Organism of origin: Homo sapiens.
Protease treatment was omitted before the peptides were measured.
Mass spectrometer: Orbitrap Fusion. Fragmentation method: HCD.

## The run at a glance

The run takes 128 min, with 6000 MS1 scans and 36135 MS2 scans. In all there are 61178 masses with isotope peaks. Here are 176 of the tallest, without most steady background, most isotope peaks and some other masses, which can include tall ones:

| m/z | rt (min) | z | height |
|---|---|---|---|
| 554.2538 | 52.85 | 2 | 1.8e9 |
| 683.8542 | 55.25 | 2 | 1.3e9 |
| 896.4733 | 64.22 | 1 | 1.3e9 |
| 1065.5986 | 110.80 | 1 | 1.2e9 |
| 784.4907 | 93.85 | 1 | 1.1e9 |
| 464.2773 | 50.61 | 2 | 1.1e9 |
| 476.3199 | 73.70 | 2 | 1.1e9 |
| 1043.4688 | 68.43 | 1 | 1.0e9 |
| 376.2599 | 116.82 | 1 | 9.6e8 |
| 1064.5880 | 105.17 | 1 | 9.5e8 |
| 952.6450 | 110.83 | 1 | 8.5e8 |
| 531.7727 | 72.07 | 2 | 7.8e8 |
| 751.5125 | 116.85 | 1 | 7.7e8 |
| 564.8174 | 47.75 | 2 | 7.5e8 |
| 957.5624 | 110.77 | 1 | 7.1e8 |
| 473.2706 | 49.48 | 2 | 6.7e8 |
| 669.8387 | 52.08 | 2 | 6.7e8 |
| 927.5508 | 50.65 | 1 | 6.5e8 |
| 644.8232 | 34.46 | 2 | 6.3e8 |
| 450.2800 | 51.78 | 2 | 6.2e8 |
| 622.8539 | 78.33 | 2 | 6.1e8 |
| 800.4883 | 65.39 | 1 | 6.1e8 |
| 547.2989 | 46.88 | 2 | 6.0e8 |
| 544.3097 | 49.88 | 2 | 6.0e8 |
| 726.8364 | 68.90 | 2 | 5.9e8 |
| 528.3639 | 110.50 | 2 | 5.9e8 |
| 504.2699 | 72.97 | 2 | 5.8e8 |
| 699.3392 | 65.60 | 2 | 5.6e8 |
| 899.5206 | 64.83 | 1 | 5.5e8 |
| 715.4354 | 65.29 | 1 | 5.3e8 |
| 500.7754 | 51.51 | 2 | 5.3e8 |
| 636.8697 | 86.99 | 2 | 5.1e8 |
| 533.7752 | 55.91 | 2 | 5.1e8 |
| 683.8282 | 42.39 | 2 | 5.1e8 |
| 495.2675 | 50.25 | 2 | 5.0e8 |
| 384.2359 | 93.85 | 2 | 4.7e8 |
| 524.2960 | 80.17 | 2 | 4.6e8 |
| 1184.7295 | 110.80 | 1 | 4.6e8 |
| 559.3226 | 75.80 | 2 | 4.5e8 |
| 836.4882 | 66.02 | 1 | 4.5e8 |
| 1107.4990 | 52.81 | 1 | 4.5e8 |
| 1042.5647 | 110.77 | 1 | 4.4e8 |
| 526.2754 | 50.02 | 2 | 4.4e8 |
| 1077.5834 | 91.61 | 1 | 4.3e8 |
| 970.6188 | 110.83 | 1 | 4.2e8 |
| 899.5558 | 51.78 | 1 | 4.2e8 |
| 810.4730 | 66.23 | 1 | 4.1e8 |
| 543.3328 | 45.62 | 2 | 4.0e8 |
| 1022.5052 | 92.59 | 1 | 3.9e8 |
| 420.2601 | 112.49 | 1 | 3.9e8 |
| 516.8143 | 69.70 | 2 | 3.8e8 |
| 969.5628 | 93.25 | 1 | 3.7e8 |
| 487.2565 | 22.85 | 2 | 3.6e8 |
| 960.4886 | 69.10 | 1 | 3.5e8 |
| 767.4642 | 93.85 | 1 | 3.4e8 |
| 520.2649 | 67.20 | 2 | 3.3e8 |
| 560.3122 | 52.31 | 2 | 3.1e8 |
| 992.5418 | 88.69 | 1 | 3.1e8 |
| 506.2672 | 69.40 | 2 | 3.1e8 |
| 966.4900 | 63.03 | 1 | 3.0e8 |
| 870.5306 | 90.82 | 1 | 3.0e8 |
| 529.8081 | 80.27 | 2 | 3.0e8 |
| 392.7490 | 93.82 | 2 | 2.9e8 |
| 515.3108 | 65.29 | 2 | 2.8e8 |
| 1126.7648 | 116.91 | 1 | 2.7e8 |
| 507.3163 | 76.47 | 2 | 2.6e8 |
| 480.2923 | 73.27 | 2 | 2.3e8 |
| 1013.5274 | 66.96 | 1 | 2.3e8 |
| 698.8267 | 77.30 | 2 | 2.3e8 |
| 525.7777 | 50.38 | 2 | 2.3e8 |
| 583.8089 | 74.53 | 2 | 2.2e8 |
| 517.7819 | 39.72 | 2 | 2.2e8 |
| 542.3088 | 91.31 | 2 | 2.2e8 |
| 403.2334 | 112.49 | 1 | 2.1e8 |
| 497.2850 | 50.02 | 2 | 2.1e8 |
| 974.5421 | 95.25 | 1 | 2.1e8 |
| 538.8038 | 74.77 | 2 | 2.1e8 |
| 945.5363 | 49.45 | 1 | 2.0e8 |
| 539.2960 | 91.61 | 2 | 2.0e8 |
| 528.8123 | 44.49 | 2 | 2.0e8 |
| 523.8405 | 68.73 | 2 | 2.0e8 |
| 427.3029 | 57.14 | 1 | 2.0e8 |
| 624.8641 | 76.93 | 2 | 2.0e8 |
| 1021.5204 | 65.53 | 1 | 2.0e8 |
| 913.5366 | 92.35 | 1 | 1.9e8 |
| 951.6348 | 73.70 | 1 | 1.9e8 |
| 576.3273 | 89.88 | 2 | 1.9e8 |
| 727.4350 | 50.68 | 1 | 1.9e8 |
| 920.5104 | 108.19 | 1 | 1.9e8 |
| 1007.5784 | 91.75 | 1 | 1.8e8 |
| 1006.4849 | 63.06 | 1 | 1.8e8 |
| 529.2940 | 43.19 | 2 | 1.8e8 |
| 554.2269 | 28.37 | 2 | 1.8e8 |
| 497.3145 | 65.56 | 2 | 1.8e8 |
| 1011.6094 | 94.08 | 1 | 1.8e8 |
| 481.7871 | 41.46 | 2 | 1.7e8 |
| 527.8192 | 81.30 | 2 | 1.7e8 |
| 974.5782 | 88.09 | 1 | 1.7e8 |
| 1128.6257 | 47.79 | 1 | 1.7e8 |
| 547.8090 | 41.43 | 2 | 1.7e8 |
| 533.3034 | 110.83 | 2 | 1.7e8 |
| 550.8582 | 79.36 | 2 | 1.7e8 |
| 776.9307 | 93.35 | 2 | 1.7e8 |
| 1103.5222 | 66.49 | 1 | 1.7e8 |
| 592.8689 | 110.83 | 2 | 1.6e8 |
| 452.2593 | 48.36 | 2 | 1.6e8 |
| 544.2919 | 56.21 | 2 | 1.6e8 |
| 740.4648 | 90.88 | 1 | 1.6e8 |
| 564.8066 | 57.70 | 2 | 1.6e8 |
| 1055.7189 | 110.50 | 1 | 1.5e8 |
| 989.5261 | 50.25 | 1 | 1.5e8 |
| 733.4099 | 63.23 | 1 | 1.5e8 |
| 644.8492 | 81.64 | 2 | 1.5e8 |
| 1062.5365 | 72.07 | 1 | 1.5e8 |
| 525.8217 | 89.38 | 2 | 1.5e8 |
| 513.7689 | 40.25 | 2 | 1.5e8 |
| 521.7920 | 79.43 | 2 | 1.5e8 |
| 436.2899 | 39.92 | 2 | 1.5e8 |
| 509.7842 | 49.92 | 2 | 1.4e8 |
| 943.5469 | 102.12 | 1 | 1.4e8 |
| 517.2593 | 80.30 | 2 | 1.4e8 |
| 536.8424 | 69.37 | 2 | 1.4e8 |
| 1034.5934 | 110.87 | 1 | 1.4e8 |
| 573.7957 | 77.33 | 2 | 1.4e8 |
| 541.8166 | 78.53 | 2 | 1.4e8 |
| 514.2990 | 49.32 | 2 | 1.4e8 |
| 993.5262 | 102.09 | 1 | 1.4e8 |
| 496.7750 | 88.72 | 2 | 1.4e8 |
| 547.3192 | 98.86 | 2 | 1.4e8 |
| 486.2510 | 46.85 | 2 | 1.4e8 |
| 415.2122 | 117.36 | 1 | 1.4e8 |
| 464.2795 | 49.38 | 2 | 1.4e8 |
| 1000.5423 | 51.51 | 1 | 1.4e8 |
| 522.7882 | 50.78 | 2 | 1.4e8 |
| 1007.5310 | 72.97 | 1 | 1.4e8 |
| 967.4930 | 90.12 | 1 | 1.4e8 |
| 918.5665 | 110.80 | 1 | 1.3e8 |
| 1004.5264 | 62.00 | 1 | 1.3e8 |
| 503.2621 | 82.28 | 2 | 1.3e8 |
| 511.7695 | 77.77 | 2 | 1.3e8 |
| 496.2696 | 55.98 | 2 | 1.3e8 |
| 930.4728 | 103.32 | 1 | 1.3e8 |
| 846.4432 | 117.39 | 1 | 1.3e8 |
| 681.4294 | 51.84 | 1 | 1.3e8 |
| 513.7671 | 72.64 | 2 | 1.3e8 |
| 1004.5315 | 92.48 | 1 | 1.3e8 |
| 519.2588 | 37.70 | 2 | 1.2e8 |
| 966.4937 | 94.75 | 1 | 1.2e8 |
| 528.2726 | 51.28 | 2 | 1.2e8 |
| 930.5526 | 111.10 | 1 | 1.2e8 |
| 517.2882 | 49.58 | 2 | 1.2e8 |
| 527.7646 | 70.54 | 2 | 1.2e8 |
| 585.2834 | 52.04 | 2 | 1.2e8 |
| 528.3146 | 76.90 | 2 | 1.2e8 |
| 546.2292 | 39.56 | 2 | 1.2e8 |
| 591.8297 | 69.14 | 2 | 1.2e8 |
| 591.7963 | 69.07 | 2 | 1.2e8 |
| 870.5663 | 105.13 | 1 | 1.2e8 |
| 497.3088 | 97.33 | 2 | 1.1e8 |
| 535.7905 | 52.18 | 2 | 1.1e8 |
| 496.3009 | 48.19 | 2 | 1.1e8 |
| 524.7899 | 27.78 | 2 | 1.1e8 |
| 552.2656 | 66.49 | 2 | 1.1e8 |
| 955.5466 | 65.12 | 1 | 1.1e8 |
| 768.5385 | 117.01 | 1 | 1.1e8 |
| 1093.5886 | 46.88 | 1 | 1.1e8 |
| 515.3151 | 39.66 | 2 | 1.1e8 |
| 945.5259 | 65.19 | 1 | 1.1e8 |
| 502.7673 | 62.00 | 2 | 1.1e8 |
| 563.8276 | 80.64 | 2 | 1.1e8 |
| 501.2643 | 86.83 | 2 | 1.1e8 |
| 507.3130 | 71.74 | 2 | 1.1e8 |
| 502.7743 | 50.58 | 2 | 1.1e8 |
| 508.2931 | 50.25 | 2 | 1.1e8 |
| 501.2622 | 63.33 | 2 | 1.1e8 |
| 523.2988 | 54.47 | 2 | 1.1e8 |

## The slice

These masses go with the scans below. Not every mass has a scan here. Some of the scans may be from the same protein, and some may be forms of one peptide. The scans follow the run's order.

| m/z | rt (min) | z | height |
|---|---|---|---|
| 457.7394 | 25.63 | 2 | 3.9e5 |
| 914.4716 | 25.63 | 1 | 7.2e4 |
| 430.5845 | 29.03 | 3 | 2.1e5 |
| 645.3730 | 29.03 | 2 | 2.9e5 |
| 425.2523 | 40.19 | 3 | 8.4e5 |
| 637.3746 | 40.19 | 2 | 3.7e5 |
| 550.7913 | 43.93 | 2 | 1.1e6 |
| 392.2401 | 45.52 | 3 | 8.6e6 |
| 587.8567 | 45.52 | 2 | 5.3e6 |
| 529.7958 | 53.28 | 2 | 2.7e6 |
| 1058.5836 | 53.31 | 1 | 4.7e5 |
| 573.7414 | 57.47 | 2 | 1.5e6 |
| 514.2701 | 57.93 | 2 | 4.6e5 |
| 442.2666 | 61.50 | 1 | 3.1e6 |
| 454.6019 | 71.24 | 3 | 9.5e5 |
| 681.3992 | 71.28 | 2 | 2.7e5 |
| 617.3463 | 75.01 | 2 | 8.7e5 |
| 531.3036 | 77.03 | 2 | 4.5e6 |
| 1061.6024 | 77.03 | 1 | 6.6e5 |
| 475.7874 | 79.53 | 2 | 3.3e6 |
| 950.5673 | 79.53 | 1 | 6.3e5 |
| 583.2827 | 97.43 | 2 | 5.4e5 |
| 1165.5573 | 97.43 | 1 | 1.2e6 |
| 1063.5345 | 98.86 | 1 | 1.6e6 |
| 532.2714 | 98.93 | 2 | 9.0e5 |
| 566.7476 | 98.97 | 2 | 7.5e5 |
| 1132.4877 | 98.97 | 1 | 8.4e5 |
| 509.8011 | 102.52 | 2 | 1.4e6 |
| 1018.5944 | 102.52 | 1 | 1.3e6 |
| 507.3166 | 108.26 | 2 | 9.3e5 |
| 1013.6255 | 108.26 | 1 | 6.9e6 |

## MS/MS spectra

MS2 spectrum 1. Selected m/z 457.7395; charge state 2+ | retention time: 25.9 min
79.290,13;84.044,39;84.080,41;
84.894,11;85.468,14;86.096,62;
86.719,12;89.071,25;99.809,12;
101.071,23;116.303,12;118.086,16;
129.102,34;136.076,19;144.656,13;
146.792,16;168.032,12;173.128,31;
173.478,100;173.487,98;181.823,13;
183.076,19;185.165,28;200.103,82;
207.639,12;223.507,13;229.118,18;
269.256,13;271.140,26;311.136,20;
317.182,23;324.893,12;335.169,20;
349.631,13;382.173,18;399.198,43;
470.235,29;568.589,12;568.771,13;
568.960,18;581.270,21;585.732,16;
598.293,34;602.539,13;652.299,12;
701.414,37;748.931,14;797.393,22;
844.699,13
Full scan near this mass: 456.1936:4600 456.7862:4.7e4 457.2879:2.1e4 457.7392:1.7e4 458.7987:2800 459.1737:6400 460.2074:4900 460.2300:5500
ID: AQAQAQAQV
Confidence: 0.99
Protein: Transcription elongation regulator 1 (TCERG1, O14776) (or a close relative)
Peak identities: 84.044 (immonium Q-NH3), 101.071 (immonium Q), 118.086 (y1), 183.076 (b2-NH3), 200.103 (b2), 229.118 (y2-NH3), 271.140 (b3), 317.182 (y3), 382.173 (b4-NH3), 399.198 (b4), 470.235 (b5), 581.270 (b6-NH3), 598.293 (b6), 652.299 (b7-NH3), 797.393 (b8)

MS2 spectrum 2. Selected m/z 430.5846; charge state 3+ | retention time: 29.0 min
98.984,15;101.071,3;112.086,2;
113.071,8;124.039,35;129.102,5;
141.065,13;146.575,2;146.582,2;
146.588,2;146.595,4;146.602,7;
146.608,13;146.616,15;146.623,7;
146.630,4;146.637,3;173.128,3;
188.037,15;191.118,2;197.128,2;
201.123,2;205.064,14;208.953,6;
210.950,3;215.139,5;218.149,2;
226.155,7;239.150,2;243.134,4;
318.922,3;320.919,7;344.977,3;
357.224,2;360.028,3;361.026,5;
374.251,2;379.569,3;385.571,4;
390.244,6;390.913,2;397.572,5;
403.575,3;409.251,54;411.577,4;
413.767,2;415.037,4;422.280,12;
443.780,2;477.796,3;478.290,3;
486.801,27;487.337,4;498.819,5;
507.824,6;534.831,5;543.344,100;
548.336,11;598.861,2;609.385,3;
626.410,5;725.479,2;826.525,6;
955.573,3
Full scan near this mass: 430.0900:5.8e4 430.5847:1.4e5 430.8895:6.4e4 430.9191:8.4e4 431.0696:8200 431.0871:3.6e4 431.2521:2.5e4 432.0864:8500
ID: GM[Oxidation]LETVRIRKA
Confidence: 0.99
Protein: Unconventional myosin-X (MYO10, Q9HD67)
Peak identities: 112.086 (immonium R-NH3), 141.065 (b2-CH4SO), 201.123 (y2-NH3), 205.064 (b2), 218.149 (y2), 357.224 (y3-NH3), 374.251 (y3), 409.251 (p-CH4SO³⁺), 411.577 (y10³⁺), 413.767 (y7-NH3²⁺), 422.280 (y7²⁺), 477.796 (y8-H2O²⁺), 478.290 (y8-NH3²⁺), 486.801 (y8²⁺), 487.337 (y4), 534.831 (y9-NH3²⁺), 543.344 (y9²⁺), 626.410 (y5-NH3), 725.479 (y6-NH3), 826.525 (y7-NH3), 955.573 (y8-NH3)

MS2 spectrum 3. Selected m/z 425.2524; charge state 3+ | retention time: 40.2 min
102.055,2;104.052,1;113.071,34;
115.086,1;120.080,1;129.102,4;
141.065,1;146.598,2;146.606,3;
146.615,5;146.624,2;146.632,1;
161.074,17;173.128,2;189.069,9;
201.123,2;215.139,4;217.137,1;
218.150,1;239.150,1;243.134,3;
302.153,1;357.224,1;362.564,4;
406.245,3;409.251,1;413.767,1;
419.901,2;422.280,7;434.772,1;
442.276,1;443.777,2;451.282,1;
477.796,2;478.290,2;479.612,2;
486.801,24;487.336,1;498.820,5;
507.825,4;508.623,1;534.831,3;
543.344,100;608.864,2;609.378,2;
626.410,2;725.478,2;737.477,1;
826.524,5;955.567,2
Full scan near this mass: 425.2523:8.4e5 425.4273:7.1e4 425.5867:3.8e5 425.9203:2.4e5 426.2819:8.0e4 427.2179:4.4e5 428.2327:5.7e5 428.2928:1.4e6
Against scan 2, the neutral mass is about 16.00 Da lighter. Recurring here: scan 2's y2, y4, y7²⁺, y8²⁺ and y9²⁺. Shifted by that mass, divided by the ion's charge: that scan's b2 to 189.069, y10³⁺ to 406.245.
ID: GMLETVRIRKA
Confidence: 0.99
Protein: Unconventional myosin-X (MYO10, Q9HD67)
Peak identities: 102.055 (immonium E), 104.052 (immonium M), 161.074 (a2), 189.069 (b2), 201.123 (y2-NH3), 215.139 (internal-LE-CO), 218.150 (y2), 243.134 (internal-LE), 302.153 (b3), 357.224 (y3-NH3), 362.564 (y9³⁺), 406.245 (y10³⁺), 413.767 (y7-NH3²⁺), 422.280 (y7²⁺), 477.796 (y8-H2O²⁺), 478.290 (y8-NH3²⁺), 486.801 (y8²⁺), 487.336 (y4), 534.831 (y9-NH3²⁺), 543.344 (y9²⁺), 608.864 (y10²⁺), 626.410 (y5-NH3), 725.478 (y6-NH3), 826.524 (y7-NH3), 955.567 (y8-NH3)

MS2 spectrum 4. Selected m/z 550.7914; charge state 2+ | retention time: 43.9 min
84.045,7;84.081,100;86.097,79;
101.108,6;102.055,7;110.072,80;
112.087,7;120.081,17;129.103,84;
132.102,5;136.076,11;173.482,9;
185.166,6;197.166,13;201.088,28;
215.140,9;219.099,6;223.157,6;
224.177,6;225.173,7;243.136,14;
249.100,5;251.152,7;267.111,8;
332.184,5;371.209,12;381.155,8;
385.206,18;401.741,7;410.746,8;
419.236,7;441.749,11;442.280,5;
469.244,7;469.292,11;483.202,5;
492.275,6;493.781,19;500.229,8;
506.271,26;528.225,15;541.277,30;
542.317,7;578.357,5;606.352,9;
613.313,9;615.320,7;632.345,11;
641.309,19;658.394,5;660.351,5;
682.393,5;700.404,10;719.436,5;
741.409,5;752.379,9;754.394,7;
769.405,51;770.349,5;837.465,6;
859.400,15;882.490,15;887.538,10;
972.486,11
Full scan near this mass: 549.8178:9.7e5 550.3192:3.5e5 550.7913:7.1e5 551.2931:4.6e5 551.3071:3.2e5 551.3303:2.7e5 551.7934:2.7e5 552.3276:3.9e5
ID: KLFNEHIEA
Confidence: 0.99
Protein: Transcription elongation regulator 1 (TCERG1, O14776)
Peak identities: 84.045 (immonium E-H2O), 84.081 (immonium K-NH3), 86.097 (immonium L/I), 101.108 (a1), 102.055 (immonium E), 110.072 (immonium H), 120.081 (immonium F), 201.088 (y2-H2O), 215.140 (internal-IE-CO), 219.099 (y2), 223.157 (internal-HI-CO), 224.177 (b2-H2O), 243.136 (internal-IE), 249.100 (internal-EH-H2O), 251.152 (internal-HI), 267.111 (internal-EH), 332.184 (y3), 381.155 (internal-NEH), 385.206 (b6²⁺), 441.749 (b7²⁺), 469.244 (y4), 506.271 (b8²⁺), 528.225 (internal-FNEH), 615.320 (b5-NH3), 632.345 (b5), 741.409 (a6), 752.379 (b6-NH3), 769.405 (b6), 859.400 (y7), 882.490 (b7), 972.486 (y8)

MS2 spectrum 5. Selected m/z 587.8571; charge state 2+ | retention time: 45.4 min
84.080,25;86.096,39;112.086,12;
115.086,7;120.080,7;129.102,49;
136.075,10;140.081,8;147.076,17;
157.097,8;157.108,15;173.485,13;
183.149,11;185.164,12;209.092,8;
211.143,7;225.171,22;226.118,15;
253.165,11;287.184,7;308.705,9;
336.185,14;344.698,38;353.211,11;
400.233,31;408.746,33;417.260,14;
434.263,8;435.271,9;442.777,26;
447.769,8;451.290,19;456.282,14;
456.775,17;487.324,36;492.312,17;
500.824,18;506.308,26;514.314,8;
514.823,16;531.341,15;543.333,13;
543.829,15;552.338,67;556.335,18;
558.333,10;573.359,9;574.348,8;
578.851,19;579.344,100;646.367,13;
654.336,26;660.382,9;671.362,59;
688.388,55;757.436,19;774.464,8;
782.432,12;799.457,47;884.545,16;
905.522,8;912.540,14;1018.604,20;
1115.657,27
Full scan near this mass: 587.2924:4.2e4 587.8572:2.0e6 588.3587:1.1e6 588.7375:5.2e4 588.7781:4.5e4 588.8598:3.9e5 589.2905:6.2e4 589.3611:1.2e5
ID: RLFRDKIVGA
Confidence: 0.99
Protein: Cytoplasmic dynein 2 heavy chain 1 (DYNC2H1, Q8NCM8)
Peak identities: 84.080 (immonium K-NH3), 86.096 (immonium L/I), 112.086 (immonium R-NH3), 120.080 (immonium F), 129.102 (internal-VG-CO), 147.076 (y2), 157.097 (internal-VG), 253.165 (b2-NH3), 336.185 (b5-NH3²⁺), 344.698 (b5²⁺), 400.233 (b3-NH3), 408.746 (b6²⁺), 417.260 (b3), 456.282 (b7-H2O²⁺), 456.775 (b7-NH3²⁺), 487.324 (y5), 506.308 (b8-NH3²⁺), 514.823 (b8²⁺), 543.333 (b9²⁺), 556.335 (b4-NH3), 573.359 (b4), 578.851 (p-H2O²⁺), 579.344 (p-NH3²⁺), 671.362 (b5-NH3), 688.388 (b5), 799.457 (b6-NH3), 905.522 (y8), 912.540 (b7-NH3), 1018.604 (y9)

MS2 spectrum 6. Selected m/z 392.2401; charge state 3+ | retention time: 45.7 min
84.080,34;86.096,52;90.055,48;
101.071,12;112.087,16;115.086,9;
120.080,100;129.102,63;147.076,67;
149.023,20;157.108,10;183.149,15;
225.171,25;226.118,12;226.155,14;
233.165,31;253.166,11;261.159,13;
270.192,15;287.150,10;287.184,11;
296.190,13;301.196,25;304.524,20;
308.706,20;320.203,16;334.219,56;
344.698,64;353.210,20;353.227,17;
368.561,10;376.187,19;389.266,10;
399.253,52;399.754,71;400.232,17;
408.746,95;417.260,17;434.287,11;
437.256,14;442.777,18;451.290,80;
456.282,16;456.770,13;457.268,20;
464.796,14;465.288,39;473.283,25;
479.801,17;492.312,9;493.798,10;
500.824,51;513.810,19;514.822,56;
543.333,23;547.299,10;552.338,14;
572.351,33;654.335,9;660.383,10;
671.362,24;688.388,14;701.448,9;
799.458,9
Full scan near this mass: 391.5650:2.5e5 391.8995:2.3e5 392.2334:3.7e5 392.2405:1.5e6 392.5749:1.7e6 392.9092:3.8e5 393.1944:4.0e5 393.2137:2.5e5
The same neutral mass as scan 5, at another charge and at about the same time. Shared peaks include that scan's b3, b5, b5²⁺, b6²⁺, b8²⁺, b9²⁺ and y2.
ID: RLFRDKIVGA
Confidence: 0.99
Protein: Cytoplasmic dynein 2 heavy chain 1 (DYNC2H1, Q8NCM8)
Peak identities: 84.080 (immonium K-NH3), 86.096 (immonium L/I), 90.055 (y1), 112.087 (immonium R-NH3), 120.080 (immonium F), 147.076 (y2), 233.165 (internal-LF-CO), 253.166 (b2-NH3), 261.159 (internal-LF), 270.192 (b2), 287.184 (b4²⁺), 344.698 (b5²⁺), 389.266 (a3), 399.253 (b3-H2O), 400.232 (b3-NH3), 408.746 (b6²⁺), 417.260 (b3), 456.282 (b7-H2O²⁺), 456.770 (b7-NH3²⁺), 465.288 (b7²⁺), 514.822 (b8²⁺), 543.333 (b9²⁺), 547.299 (internal-FRDK), 671.362 (b5-NH3), 688.388 (b5), 799.458 (b6-NH3)

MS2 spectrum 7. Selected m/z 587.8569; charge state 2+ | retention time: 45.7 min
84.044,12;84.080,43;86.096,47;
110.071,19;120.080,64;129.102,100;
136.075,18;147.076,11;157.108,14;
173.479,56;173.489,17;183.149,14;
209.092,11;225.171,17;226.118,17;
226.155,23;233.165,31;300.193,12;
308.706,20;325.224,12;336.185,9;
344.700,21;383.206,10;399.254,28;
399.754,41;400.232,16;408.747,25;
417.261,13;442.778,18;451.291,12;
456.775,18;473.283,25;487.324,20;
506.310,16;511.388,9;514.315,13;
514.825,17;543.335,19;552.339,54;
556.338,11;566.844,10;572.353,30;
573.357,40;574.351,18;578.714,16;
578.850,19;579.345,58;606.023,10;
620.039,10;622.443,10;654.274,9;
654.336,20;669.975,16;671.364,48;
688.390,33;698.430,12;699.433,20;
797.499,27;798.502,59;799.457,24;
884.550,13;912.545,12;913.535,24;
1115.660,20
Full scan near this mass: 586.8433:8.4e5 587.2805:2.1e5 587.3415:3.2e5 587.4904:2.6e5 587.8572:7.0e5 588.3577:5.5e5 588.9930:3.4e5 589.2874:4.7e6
Same precursor as scan 5 and at about the same time. The peaks in common include scan 5's b4, b5, b5²⁺, b6²⁺, b8²⁺, b9²⁺, y2 and y5.
ID: RLFRDKIVGA
Confidence: 0.99
Protein: Cytoplasmic dynein 2 heavy chain 1 (DYNC2H1, Q8NCM8)
Peak identities: 84.080 (immonium K-NH3), 86.096 (immonium L/I), 120.080 (immonium F), 147.076 (y2), 336.185 (b5-NH3²⁺), 344.700 (b5²⁺), 399.254 (b3-H2O), 400.232 (b3-NH3), 408.747 (b6²⁺), 417.261 (b3), 456.775 (b7-NH3²⁺), 487.324 (y5), 506.310 (b8-NH3²⁺), 514.825 (b8²⁺), 543.335 (b9²⁺), 556.338 (b4-NH3), 573.357 (b4), 578.850 (p-H2O²⁺), 579.345 (p-NH3²⁺), 671.364 (b5-NH3), 688.390 (b5), 799.457 (b6-NH3), 912.545 (b7-NH3)

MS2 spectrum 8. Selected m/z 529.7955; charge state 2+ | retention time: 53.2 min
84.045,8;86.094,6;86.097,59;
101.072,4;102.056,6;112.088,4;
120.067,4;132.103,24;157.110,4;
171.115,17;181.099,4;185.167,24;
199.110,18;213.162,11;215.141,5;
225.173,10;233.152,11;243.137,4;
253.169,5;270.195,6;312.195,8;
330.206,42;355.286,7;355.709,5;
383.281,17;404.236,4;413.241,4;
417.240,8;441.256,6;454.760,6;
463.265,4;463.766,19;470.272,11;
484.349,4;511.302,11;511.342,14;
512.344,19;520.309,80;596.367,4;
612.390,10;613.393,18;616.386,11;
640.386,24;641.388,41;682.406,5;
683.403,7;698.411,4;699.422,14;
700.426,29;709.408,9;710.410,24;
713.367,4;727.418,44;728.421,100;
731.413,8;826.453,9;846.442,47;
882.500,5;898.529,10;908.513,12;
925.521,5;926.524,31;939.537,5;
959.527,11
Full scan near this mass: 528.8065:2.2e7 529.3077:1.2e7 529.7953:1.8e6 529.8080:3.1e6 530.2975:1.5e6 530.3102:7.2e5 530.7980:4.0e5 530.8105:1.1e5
ID: VLDDNRLLT
Confidence: 0.99
Protein: Cytoplasmic dynein 2 heavy chain 1 (DYNC2H1, Q8NCM8)
Peak identities: 86.097 (immonium L/I), 102.056 (y1-H2O), 112.088 (immonium R-NH3), 120.067 (y1), 185.167 (a2), 213.162 (b2), 215.141 (y2-H2O), 233.152 (y2), 470.272 (b8²⁺), 616.386 (y5), 713.367 (b6), 731.413 (y6), 826.453 (b7), 846.442 (y7), 939.537 (b8), 959.527 (y8)
Probably co-isolated: RLIQESPTL [z=2] - 132.103 (y1), 270.195 (b2), 330.206 (y3), 383.281 (b3), 417.240 (y4), 511.342 (b4), 640.386 (b5), 727.418 (b6), 925.521 (b8)

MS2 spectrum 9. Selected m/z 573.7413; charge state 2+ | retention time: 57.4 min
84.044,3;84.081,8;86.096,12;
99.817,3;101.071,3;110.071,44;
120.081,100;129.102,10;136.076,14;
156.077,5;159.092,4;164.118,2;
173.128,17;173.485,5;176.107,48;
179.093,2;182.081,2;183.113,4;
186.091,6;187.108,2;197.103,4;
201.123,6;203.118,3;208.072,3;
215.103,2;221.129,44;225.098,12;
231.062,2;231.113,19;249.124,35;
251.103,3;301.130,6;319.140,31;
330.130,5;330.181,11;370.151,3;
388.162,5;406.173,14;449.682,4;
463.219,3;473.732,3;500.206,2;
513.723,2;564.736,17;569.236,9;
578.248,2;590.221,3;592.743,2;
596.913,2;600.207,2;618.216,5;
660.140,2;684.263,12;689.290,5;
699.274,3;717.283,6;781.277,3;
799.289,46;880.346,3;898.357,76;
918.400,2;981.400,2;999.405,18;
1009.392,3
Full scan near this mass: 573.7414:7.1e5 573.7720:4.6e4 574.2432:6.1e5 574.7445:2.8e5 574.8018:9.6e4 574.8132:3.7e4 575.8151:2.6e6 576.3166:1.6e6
ID: FTVDDYSHY
Confidence: 0.99
Protein: Cytoplasmic dynein 2 heavy chain 1 (DYNC2H1, Q8NCM8)
Peak identities: 110.071 (immonium H), 120.081 (immonium F), 136.076 (immonium Y), 173.128 (internal-TV-CO), 182.081 (y1), 183.113 (internal-TV-H2O), 187.108 (internal-VD-CO), 197.103 (internal-SH-CO), 201.123 (internal-TV), 215.103 (internal-VD), 221.129 (a2), 225.098 (internal-SH), 231.062 (internal-DD), 231.113 (b2-H2O), 249.124 (b2), 251.103 (internal-YS), 301.130 (y2-H2O), 319.140 (y2), 330.130 (internal-VDD), 330.181 (b3-H2O), 388.162 (y3-H2O), 406.173 (y3), 449.682 (y7²⁺), 463.219 (b4), 500.206 (y8²⁺), 564.736 (p-H2O²⁺), 569.236 (y4), 578.248 (b5), 684.263 (y5), 781.277 (y6-H2O), 799.289 (y6), 880.346 (y7-H2O), 898.357 (y7), 981.400 (y8-H2O), 999.405 (y8)

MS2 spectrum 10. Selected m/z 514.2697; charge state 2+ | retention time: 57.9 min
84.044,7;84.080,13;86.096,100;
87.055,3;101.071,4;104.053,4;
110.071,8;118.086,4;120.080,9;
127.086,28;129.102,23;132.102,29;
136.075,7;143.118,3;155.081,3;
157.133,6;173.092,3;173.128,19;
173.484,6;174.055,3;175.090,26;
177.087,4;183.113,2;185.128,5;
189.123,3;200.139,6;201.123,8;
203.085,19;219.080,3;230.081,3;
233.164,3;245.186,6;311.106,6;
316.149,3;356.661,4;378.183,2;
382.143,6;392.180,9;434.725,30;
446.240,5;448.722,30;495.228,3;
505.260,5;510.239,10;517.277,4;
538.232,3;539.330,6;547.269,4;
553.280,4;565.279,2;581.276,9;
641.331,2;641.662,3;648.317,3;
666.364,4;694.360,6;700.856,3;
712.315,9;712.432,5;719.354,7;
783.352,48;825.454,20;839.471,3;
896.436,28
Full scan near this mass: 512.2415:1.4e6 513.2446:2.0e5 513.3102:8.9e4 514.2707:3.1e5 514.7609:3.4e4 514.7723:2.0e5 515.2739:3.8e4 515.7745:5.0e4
ID: AMAKYM[Oxidation]ALI
Confidence: 0.99
Protein: Unconventional myosin-X (MYO10, Q9HD67)
Peak identities: 84.080 (immonium K-NH3), 86.096 (immonium L/I), 104.053 (immonium M), 132.102 (y1), 136.075 (immonium Y), 157.133 (internal-AL-CO), 175.090 (a2), 185.128 (internal-AL), 200.139 (internal-AK), 203.085 (b2), 219.080 (internal-M[Oxidation]A), 245.186 (y2), 311.106 (internal-YM[Oxidation]), 356.661 (b6²⁺), 382.143 (internal-YM[Oxidation]A), 392.180 (b7²⁺), 448.722 (b8²⁺), 495.228 (internal-YM[Oxidation]AL), 505.260 (p-H2O²⁺), 510.239 (internal-AKYM[Oxidation]), 547.269 (b5-H2O), 565.279 (b5), 648.317 (b6-CH4SO), 712.315 (b6), 719.354 (b7-CH4SO), 783.352 (b7), 825.454 (y7), 896.436 (b8)

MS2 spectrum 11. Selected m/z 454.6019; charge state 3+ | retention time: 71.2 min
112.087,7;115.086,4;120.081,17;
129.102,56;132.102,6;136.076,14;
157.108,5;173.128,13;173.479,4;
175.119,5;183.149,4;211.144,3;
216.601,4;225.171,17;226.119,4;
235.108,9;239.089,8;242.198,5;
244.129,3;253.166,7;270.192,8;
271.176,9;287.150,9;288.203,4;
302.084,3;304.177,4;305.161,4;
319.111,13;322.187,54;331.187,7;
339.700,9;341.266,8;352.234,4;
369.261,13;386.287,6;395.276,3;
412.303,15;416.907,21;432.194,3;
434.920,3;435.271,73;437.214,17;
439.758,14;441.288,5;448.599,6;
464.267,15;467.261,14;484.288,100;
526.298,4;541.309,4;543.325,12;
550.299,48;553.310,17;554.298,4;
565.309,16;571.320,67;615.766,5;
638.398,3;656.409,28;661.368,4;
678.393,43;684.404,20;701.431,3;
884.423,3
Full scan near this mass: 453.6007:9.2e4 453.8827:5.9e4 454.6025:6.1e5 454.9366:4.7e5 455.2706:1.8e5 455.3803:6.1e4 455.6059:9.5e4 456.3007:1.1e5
ID: RLVDSIKDFRL
Confidence: 0.99
Protein: Cytoplasmic dynein 2 heavy chain 1 (DYNC2H1, Q8NCM8)
Peak identities: 112.087 (immonium R-NH3), 120.081 (immonium F), 132.102 (y1), 242.198 (a2), 244.129 (internal-KD), 253.166 (b2-NH3), 270.192 (b2), 271.176 (y2-NH3), 288.203 (y2), 304.177 (internal-FR), 331.187 (y5-NH3²⁺), 339.700 (y5²⁺), 341.266 (a3), 352.234 (b3-NH3), 369.261 (b3), 435.271 (y3), 439.758 (y7²⁺), 448.599 (p-H2O³⁺), 464.267 (b8²⁺), 467.261 (b4-NH3), 484.288 (b4), 543.325 (a5), 550.299 (y4), 553.310 (b5-H2O), 554.298 (b5-NH3), 571.320 (b5), 656.409 (a6), 661.368 (y5-NH3), 678.393 (y5), 684.404 (b6)

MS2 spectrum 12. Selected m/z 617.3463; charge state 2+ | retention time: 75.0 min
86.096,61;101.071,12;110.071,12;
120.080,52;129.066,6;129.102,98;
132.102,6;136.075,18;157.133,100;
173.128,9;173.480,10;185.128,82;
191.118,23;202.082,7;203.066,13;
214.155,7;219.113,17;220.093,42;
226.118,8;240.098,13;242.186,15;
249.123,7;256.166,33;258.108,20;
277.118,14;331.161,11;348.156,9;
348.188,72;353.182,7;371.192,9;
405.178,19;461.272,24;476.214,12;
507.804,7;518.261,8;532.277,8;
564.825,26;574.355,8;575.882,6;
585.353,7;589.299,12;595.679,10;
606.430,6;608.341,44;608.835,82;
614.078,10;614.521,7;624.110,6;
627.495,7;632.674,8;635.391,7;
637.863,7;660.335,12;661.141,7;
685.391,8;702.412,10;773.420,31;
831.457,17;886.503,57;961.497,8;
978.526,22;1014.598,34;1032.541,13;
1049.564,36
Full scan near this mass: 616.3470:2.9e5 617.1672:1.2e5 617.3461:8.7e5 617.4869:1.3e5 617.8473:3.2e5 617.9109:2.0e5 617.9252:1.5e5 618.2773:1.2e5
ID: ALAFEQIIKNS
Confidence: 0.99
Protein: Cytoplasmic dynein 2 heavy chain 1 (DYNC2H1, Q8NCM8)
Peak identities: 86.096 (immonium L/I), 101.071 (immonium Q), 120.080 (immonium F), 157.133 (a2), 185.128 (b2), 191.118 (internal-AF-CO), 202.082 (y2-H2O), 203.066 (y2-NH3), 219.113 (internal-AF), 220.093 (y2), 240.098 (internal-EQ-H2O), 242.186 (internal-IK), 249.123 (internal-FE-CO), 256.166 (b3), 258.108 (internal-EQ), 277.118 (internal-FE), 331.161 (y3-NH3), 348.156 (internal-AFE), 348.188 (y3), 353.182 (internal-EQI-H2O), 371.192 (internal-EQI), 405.178 (internal-FEQ), 461.272 (y4), 476.214 (internal-AFEQ), 507.804 (b9²⁺), 518.261 (internal-FEQI), 532.277 (b5), 564.825 (b10²⁺), 574.355 (y5), 608.341 (p-H2O²⁺), 608.835 (p-NH3²⁺), 660.335 (b6), 685.391 (y6-NH3), 702.412 (y6), 773.420 (b7), 831.457 (y7), 886.503 (b8), 961.497 (y8-NH3), 978.526 (y8), 1014.598 (b9), 1032.541 (y9-NH3), 1049.564 (y9)

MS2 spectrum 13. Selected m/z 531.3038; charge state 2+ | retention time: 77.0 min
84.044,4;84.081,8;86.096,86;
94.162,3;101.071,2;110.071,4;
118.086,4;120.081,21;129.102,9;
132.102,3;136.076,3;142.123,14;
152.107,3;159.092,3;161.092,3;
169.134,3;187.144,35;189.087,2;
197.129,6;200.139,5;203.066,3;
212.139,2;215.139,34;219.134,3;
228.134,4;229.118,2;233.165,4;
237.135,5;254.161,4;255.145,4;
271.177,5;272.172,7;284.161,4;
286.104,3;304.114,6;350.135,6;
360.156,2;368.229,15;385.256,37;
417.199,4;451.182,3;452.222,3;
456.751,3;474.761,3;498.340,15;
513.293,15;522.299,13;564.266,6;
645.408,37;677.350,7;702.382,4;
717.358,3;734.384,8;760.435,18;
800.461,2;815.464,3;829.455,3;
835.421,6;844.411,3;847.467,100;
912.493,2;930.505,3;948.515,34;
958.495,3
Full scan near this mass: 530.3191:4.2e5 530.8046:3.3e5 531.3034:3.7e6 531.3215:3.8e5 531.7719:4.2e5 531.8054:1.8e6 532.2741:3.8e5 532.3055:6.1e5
ID: ITSDFIPRL
Confidence: 0.99
Protein: Anoctamin-4 (ANO4, Q32M45) (or a close relative)
Peak identities: 86.096 (immonium L/I), 120.081 (immonium F), 132.102 (y1), 161.092 (internal-TS-CO), 187.144 (a2), 189.087 (internal-TS), 197.129 (b2-H2O), 203.066 (internal-SD), 215.139 (b2), 254.161 (internal-PR), 271.177 (y2-NH3), 284.161 (b3-H2O), 286.104 (internal-TSD-H2O), 304.114 (internal-TSD), 350.135 (internal-SDF), 368.229 (y3-NH3), 385.256 (y3), 417.199 (b4), 451.182 (internal-TSDF), 456.751 (b8-H2O²⁺), 474.761 (y8²⁺), 498.340 (y4), 522.299 (p-H2O²⁺), 564.266 (b5), 645.408 (y5), 677.350 (b6), 760.435 (y6), 829.455 (y7-H2O), 847.467 (y7), 912.493 (b8-H2O), 930.505 (b8), 948.515 (y8)

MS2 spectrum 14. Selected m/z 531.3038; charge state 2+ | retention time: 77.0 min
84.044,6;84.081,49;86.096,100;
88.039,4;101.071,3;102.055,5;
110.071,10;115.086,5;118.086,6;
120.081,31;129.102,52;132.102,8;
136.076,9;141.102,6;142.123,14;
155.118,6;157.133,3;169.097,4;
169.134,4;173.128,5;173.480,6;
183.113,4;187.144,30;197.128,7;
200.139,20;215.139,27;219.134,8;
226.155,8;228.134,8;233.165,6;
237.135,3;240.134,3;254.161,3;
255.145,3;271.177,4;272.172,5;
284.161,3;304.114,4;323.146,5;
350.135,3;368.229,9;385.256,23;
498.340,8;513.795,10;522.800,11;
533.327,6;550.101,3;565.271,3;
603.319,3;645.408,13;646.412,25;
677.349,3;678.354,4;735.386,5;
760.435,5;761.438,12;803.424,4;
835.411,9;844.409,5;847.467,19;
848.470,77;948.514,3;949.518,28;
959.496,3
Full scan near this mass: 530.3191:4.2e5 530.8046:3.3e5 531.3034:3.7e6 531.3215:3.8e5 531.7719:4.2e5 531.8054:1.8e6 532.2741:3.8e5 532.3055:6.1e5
Same precursor as scan 13 and at about the same time. Recurring here: scan 13's b6, y1, y3, y4, y5, y6, y7 and y8.
ID: ITSDFIPRL
Confidence: 0.99
Protein: Anoctamin-4 (ANO4, Q32M45) (or a close relative)
Peak identities: 86.096 (immonium L/I), 88.039 (immonium D), 120.081 (immonium F), 132.102 (y1), 187.144 (a2), 197.128 (b2-H2O), 215.139 (b2), 271.177 (y2-NH3), 284.161 (b3-H2O), 304.114 (internal-TSD), 350.135 (internal-SDF), 368.229 (y3-NH3), 385.256 (y3), 498.340 (y4), 645.408 (y5), 677.349 (b6), 760.435 (y6), 847.467 (y7), 948.514 (y8)

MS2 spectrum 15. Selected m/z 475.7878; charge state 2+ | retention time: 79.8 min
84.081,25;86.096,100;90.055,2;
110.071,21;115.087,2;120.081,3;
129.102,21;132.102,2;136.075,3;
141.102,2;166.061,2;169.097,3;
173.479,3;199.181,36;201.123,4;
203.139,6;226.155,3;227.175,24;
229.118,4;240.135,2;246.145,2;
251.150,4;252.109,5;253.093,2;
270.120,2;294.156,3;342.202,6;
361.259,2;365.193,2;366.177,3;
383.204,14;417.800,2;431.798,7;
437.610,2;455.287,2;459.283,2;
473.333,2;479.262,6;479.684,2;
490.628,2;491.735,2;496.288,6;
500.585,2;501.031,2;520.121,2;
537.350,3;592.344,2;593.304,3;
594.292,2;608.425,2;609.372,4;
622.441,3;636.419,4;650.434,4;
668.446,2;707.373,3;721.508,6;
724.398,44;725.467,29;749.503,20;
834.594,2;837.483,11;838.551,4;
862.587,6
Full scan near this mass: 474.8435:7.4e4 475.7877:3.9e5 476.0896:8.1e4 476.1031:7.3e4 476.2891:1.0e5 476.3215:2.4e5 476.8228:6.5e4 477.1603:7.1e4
ID: ILDIIHNI
Confidence: 0.98
Protein: Cytoplasmic dynein 2 heavy chain 1 (DYNC2H1, Q8NCM8)
Peak identities: 86.096 (immonium L/I), 110.071 (immonium H), 132.102 (y1), 199.181 (a2), 227.175 (b2), 229.118 (y2-NH3), 240.135 (y4-NH3²⁺), 246.145 (y2), 251.150 (internal-IH), 252.109 (internal-HN), 342.202 (b3), 365.193 (y3-H2O), 366.177 (y3-NH3), 383.204 (y3), 455.287 (b4), 479.262 (y4-NH3), 496.288 (y4), 592.344 (y5-NH3), 609.372 (y5), 707.373 (y6-NH3), 724.398 (y6), 837.483 (y7)
Probably co-isolated: LLGPRLVLA [z=2] - 90.055 (y1), 203.139 (y2), 537.350 (b5), 650.434 (b6), 668.446 (y6), 725.467 (y7), 749.503 (b7), 838.551 (y8), 862.587 (b8)

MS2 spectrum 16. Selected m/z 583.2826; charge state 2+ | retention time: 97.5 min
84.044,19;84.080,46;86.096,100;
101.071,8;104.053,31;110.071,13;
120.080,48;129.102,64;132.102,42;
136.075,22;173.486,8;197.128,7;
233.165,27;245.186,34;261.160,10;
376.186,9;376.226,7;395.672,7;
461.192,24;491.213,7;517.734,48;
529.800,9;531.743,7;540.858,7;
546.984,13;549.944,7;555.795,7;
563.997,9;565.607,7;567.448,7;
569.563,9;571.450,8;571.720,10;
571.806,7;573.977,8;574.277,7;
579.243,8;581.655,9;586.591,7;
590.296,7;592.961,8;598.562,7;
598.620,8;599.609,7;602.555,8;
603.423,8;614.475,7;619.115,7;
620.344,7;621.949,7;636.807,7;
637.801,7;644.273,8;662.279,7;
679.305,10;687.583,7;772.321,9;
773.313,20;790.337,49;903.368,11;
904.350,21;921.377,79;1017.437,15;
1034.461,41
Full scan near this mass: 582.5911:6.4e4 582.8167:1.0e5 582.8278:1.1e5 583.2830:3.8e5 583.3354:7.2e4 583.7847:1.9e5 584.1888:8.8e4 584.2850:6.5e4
ID: FLDDGNQMLL
Confidence: 0.99
Protein: Cytoplasmic dynein 2 heavy chain 1 (DYNC2H1, Q8NCM8)
Peak identities: 84.044 (immonium Q-NH3), 86.096 (immonium L/I), 101.071 (immonium Q), 104.053 (immonium M), 120.080 (immonium F), 132.102 (y1), 233.165 (a2), 245.186 (y2), 261.160 (b2), 376.186 (b3), 376.226 (y3), 491.213 (b4), 574.277 (p-H2O²⁺), 644.273 (b6-H2O), 662.279 (b6), 772.321 (b7-H2O), 773.313 (b7-NH3), 790.337 (b7), 903.368 (b8-H2O), 904.350 (b8-NH3), 921.377 (b8), 1017.437 (b9-NH3), 1034.461 (b9)

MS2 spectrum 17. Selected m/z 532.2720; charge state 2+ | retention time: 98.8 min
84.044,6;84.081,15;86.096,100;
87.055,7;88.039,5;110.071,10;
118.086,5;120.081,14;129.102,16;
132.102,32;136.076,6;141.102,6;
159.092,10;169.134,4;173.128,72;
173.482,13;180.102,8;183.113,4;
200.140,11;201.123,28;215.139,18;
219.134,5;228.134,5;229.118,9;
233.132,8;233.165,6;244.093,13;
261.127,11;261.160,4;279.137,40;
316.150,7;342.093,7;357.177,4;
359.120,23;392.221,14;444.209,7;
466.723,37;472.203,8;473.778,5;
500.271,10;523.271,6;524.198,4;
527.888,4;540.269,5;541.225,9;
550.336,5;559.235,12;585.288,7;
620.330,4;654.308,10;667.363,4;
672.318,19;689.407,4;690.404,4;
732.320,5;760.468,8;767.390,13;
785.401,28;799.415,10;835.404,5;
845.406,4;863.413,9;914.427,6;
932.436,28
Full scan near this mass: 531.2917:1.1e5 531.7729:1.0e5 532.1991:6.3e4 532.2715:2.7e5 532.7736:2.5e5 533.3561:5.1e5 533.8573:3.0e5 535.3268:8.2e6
ID: SLDQDLLM[Oxidation]L
Confidence: 0.99
Protein: Oxysterol-binding protein-related protein 11 (OSBPL11, Q9BXB4)
Peak identities: 84.044 (immonium Q-NH3), 86.096 (immonium L/I), 88.039 (immonium D), 132.102 (y1), 173.128 (a2), 183.113 (b2-H2O), 201.123 (b2), 215.139 (y2-CH4SO), 229.118 (internal-LD), 244.093 (internal-DQ), 261.127 (y2-H2O), 279.137 (y2), 316.150 (b3), 357.177 (internal-LDQ), 359.120 (internal-DQD), 392.221 (y3), 444.209 (b4), 472.203 (internal-LDQD), 500.271 (p-CH4SO²⁺), 523.271 (p-H2O²⁺), 541.225 (b5-H2O), 559.235 (b5), 620.330 (y5), 654.308 (b6-H2O), 672.318 (b6), 767.390 (b7-H2O), 785.401 (b7), 799.415 (y7-CH4SO), 845.406 (y7-H2O), 863.413 (y7), 914.427 (b8-H2O), 932.436 (b8)

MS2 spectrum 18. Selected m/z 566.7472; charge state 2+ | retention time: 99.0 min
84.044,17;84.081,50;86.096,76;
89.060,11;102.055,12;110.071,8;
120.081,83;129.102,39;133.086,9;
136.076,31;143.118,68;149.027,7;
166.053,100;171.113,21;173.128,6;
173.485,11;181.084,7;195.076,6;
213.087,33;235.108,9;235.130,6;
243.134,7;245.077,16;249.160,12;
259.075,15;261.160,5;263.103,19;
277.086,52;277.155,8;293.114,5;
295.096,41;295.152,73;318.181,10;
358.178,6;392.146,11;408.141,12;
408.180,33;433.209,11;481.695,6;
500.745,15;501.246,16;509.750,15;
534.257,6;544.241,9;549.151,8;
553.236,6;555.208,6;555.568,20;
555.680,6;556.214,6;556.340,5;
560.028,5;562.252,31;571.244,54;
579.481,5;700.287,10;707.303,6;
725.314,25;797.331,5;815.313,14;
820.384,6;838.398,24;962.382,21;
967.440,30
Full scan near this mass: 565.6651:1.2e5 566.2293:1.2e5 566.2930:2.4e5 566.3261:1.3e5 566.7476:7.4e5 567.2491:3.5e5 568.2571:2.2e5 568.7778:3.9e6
ID: GLFDEYLEM[Oxidation]
Confidence: 0.99
Protein: Anoctamin-4 (ANO4, Q32M45) (or a close relative)
Peak identities: 84.044 (immonium E-H2O), 86.096 (immonium L/I), 102.055 (immonium E), 120.081 (immonium F), 136.076 (immonium Y), 143.118 (a2), 166.053 (y1), 171.113 (b2), 235.108 (internal-FD-CO), 243.134 (internal-LE), 245.077 (internal-DE), 249.160 (internal-YL-CO), 261.160 (internal-LF), 263.103 (internal-FD), 277.086 (y2-H2O), 277.155 (internal-YL), 293.114 (internal-EY), 295.096 (y2), 318.181 (b3), 392.146 (internal-FDE), 408.141 (internal-DEY), 408.180 (y3), 433.209 (b4), 534.257 (a5), 544.241 (b5-H2O), 553.236 (y4-H2O), 555.208 (internal-FDEY), 562.252 (b5), 571.244 (y4), 700.287 (y5), 707.303 (b6-H2O), 725.314 (b6), 815.313 (y6), 820.384 (b7-H2O), 838.398 (b7), 962.382 (y7), 967.440 (b8)

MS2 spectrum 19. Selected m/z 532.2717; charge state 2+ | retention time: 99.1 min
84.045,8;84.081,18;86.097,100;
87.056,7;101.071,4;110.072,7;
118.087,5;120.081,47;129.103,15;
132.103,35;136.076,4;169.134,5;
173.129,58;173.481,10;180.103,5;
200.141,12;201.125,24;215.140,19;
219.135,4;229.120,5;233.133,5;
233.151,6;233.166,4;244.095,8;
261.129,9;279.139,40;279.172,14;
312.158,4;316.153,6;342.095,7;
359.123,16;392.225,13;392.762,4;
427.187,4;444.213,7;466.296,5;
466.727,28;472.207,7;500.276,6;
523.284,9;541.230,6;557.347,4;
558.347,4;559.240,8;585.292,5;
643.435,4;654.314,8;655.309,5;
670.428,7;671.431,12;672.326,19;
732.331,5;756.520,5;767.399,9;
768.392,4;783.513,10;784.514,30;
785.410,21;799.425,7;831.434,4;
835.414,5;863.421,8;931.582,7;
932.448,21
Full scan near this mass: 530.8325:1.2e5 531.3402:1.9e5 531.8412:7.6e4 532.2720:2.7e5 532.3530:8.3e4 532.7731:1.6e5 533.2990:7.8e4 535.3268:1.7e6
The same precursor as scan 17 and at about the same time. Shared peaks include that scan's b5, b6, b7, b8, y1, y2, y3 and y7.
ID: SLDQDLLM[Oxidation]L
Confidence: 0.99
Protein: Oxysterol-binding protein-related protein 11 (OSBPL11, Q9BXB4)
Peak identities: 84.045 (immonium Q-NH3), 86.097 (immonium L/I), 101.071 (immonium Q), 132.103 (y1), 173.129 (a2), 201.125 (b2), 215.140 (y2-CH4SO), 229.120 (internal-LD), 244.095 (internal-DQ), 261.129 (y2-H2O), 279.139 (y2), 316.153 (b3), 359.123 (internal-DQD), 392.225 (y3), 427.187 (b4-NH3), 444.213 (b4), 472.207 (internal-LDQD), 500.276 (p-CH4SO²⁺), 541.230 (b5-H2O), 559.240 (b5), 654.314 (b6-H2O), 672.326 (b6), 767.399 (b7-H2O), 785.410 (b7), 799.425 (y7-CH4SO), 863.421 (y7), 932.448 (b8)

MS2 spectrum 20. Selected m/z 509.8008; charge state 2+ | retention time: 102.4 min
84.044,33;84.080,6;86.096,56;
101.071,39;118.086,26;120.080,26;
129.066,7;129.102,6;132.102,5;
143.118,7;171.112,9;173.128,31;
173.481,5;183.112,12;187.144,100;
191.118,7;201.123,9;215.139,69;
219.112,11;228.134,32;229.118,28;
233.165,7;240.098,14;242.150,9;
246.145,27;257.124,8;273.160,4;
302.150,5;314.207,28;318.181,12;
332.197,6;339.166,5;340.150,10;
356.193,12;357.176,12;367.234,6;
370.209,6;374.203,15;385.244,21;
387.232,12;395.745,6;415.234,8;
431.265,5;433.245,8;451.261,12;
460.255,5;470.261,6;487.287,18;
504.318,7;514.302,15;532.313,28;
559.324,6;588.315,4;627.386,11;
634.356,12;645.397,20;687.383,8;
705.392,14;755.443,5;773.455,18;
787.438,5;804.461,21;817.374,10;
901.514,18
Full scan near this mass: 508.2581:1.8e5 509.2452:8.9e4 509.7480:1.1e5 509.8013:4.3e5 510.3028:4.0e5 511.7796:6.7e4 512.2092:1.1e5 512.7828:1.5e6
ID: TLVAFLQQV
Confidence: 0.99
Protein: Cytoplasmic dynein 2 heavy chain 1 (DYNC2H1, Q8NCM8)
Peak identities: 84.044 (immonium Q-NH3), 86.096 (immonium L/I), 101.071 (immonium Q), 118.086 (y1), 120.080 (immonium F), 143.118 (internal-VA-CO), 171.112 (internal-VA), 187.144 (a2), 191.118 (internal-AF-CO), 215.139 (b2), 219.112 (internal-AF), 228.134 (y2-H2O), 229.118 (y2-NH3), 242.150 (internal-LQ), 246.145 (y2), 257.124 (internal-QQ), 314.207 (b3), 318.181 (internal-VAF), 332.197 (internal-AFL), 356.193 (y3-H2O), 357.176 (y3-NH3), 367.234 (b4-H2O), 370.209 (internal-LQQ), 374.203 (y3), 385.244 (b4), 431.265 (internal-LVAF), 460.255 (internal-AFLQ), 470.261 (y4-NH3), 487.287 (y4), 504.318 (a5), 514.302 (b5-H2O), 532.313 (b5), 627.386 (b6-H2O), 634.356 (y5), 645.397 (b6), 705.392 (y6), 755.443 (b7-H2O), 773.455 (b7), 787.438 (y7-NH3), 804.461 (y7), 901.514 (b8)

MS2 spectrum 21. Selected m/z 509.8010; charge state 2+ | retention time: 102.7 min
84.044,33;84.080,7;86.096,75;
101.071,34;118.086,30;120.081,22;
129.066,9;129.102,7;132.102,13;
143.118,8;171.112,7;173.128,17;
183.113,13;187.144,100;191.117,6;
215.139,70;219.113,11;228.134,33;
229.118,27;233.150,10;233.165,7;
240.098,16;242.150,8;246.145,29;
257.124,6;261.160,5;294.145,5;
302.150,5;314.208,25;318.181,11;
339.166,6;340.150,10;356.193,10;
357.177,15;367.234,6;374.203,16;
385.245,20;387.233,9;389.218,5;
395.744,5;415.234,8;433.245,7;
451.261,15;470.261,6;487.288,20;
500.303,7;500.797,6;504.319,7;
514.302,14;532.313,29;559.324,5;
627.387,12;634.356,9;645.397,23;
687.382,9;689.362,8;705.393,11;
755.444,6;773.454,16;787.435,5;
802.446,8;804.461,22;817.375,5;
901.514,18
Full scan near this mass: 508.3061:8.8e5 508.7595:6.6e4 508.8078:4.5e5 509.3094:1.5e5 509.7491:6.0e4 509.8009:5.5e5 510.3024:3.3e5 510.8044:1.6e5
The same precursor as scan 20 and at about the same time. Shared peaks include that scan's b8, y1, y2, y3, y4, y5, y6 and y7.
ID: TLVAFLQQV
Confidence: 0.99
Protein: Cytoplasmic dynein 2 heavy chain 1 (DYNC2H1, Q8NCM8)
Peak identities: 84.044 (immonium Q-NH3), 86.096 (immonium L/I), 101.071 (immonium Q), 118.086 (y1), 120.081 (immonium F), 143.118 (internal-VA-CO), 171.112 (internal-VA), 187.144 (a2), 191.117 (internal-AF-CO), 215.139 (b2), 219.113 (internal-AF), 228.134 (y2-H2O), 229.118 (y2-NH3), 233.165 (internal-FL-CO), 242.150 (internal-LQ), 246.145 (y2), 257.124 (internal-QQ), 261.160 (internal-FL), 314.208 (b3), 318.181 (internal-VAF), 356.193 (y3-H2O), 357.177 (y3-NH3), 367.234 (b4-H2O), 374.203 (y3), 385.245 (b4), 389.218 (internal-FLQ), 470.261 (y4-NH3), 487.288 (y4), 500.797 (p-H2O²⁺), 504.319 (a5), 514.302 (b5-H2O), 532.313 (b5), 627.387 (b6-H2O), 634.356 (y5), 645.397 (b6), 705.393 (y6), 755.444 (b7-H2O), 773.454 (b7), 787.435 (y7-NH3), 804.461 (y7), 901.514 (b8)

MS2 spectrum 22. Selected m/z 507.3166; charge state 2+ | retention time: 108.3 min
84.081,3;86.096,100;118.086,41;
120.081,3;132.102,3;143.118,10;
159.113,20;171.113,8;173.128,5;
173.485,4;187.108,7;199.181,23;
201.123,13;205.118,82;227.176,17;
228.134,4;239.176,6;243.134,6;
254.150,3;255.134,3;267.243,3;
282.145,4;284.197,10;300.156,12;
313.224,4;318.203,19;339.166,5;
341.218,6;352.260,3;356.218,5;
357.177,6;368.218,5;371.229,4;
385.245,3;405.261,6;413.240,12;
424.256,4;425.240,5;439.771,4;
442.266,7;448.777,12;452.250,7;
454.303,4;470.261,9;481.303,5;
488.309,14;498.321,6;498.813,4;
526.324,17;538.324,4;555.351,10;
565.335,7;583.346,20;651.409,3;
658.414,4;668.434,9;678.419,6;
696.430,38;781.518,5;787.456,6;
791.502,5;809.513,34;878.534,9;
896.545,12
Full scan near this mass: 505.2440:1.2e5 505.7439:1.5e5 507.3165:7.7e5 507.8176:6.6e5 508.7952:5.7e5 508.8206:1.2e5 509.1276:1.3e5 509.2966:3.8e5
ID: ILEGIGILSV
Confidence: 0.99
Protein: Anoctamin-4 (ANO4, Q32M45)
Peak identities: 86.096 (immonium L/I), 118.086 (y1), 143.118 (internal-GI-CO), 171.113 (internal-GI), 173.128 (internal-LS-CO), 187.108 (y2-H2O), 199.181 (a2), 201.123 (internal-LS), 205.118 (y2), 227.176 (b2), 228.134 (internal-GIG), 243.134 (internal-LE), 282.145 (internal-LEG-H2O), 284.197 (internal-IGI), 300.156 (internal-LEG), 318.203 (y3), 341.218 (internal-GIGI), 356.218 (b3), 357.177 (internal-EGIG), 371.229 (internal-GILS), 385.245 (a4), 413.240 (b4), 488.309 (y5), 526.324 (b5), 555.351 (a6), 565.335 (b6-H2O), 583.346 (b6), 658.414 (y7), 668.434 (a7), 678.419 (b7-H2O), 696.430 (b7), 781.518 (a8), 787.456 (y8), 791.502 (b8-H2O), 809.513 (b8), 878.534 (b9-H2O), 896.545 (b9)

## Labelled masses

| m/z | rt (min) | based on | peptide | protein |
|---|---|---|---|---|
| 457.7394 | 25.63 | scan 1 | AQAQAQAQV | TCERG1 (or a close relative) |
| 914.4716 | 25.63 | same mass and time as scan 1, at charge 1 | AQAQAQAQV | TCERG1 (or a close relative) |
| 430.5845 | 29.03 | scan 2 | GM[Oxidation]LETVRIRKA | MYO10 |
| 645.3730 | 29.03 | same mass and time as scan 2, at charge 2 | GM[Oxidation]LETVRIRKA | MYO10 |
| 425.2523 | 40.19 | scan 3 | GMLETVRIRKA | MYO10 |
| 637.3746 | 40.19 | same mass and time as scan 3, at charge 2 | GMLETVRIRKA | MYO10 |
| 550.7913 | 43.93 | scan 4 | KLFNEHIEA | TCERG1 |
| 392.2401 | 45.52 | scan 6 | RLFRDKIVGA | DYNC2H1 |
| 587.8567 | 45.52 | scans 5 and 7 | RLFRDKIVGA | DYNC2H1 |
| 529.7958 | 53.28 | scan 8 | VLDDNRLLT | DYNC2H1 |
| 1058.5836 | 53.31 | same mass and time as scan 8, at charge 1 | VLDDNRLLT | DYNC2H1 |
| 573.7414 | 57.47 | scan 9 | FTVDDYSHY | DYNC2H1 |
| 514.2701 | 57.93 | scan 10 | AMAKYM[Oxidation]ALI | MYO10 |
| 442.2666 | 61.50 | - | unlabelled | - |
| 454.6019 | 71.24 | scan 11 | RLVDSIKDFRL | DYNC2H1 |
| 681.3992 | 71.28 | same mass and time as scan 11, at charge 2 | RLVDSIKDFRL | DYNC2H1 |
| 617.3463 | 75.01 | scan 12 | ALAFEQIIKNS | DYNC2H1 |
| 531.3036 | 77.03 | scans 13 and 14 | ITSDFIPRL | ANO4 (or a close relative) |
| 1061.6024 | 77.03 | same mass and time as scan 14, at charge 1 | ITSDFIPRL | ANO4 (or a close relative) |
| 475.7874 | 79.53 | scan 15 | ILDIIHNI | DYNC2H1 |
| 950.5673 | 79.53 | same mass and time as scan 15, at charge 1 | ILDIIHNI | DYNC2H1 |
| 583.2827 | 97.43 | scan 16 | FLDDGNQMLL | DYNC2H1 |
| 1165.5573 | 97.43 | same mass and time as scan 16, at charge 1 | FLDDGNQMLL | DYNC2H1 |
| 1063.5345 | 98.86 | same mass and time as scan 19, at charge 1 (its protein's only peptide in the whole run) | SLDQDLLM[Oxidation]L | OSBPL11 (rests on one peptide) |
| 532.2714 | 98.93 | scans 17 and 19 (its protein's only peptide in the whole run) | SLDQDLLM[Oxidation]L | OSBPL11 (rests on one peptide) |
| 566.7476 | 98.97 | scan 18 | GLFDEYLEM[Oxidation] | ANO4 (or a close relative) |
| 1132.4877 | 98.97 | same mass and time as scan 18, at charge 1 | GLFDEYLEM[Oxidation] | ANO4 (or a close relative) |
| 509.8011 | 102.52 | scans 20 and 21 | TLVAFLQQV | DYNC2H1 |
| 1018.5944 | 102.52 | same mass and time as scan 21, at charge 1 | TLVAFLQQV | DYNC2H1 |
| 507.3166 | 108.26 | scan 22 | ILEGIGILSV | ANO4 |
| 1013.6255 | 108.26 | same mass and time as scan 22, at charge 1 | ILEGIGILSV | ANO4 |

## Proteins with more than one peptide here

- Scans 1 and 4: 2 peptides of Transcription elongation regulator 1 (TCERG1, O14776). These scans cover residues 235-243 and 944-952 of its 1098 residues. 1 of the peptides could also come from a close relative.
- Scans 2, 3 and 10: 2 peptides of Unconventional myosin-X (MYO10, Q9HD67). These scans cover residues 661-671 and 1939-1947 of its 2058 residues.
- Scans 5, 6, 7, 8, 9, 11, 12, 15, 16, 20 and 21: 8 peptides of Cytoplasmic dynein 2 heavy chain 1 (DYNC2H1, Q8NCM8). These scans cover residues 42-51, 447-457, 643-653, 1600-1607, 2069-2077, 2373-2381, 2484-2492 and 2533-2542 of its 4307 residues.
- Scans 13, 14, 18 and 22: 3 peptides of Anoctamin-4 (ANO4, Q32M45). These scans cover residues 708-716, 773-782 and 791-799 of its 955 residues. 2 of the peptides could also come from a close relative.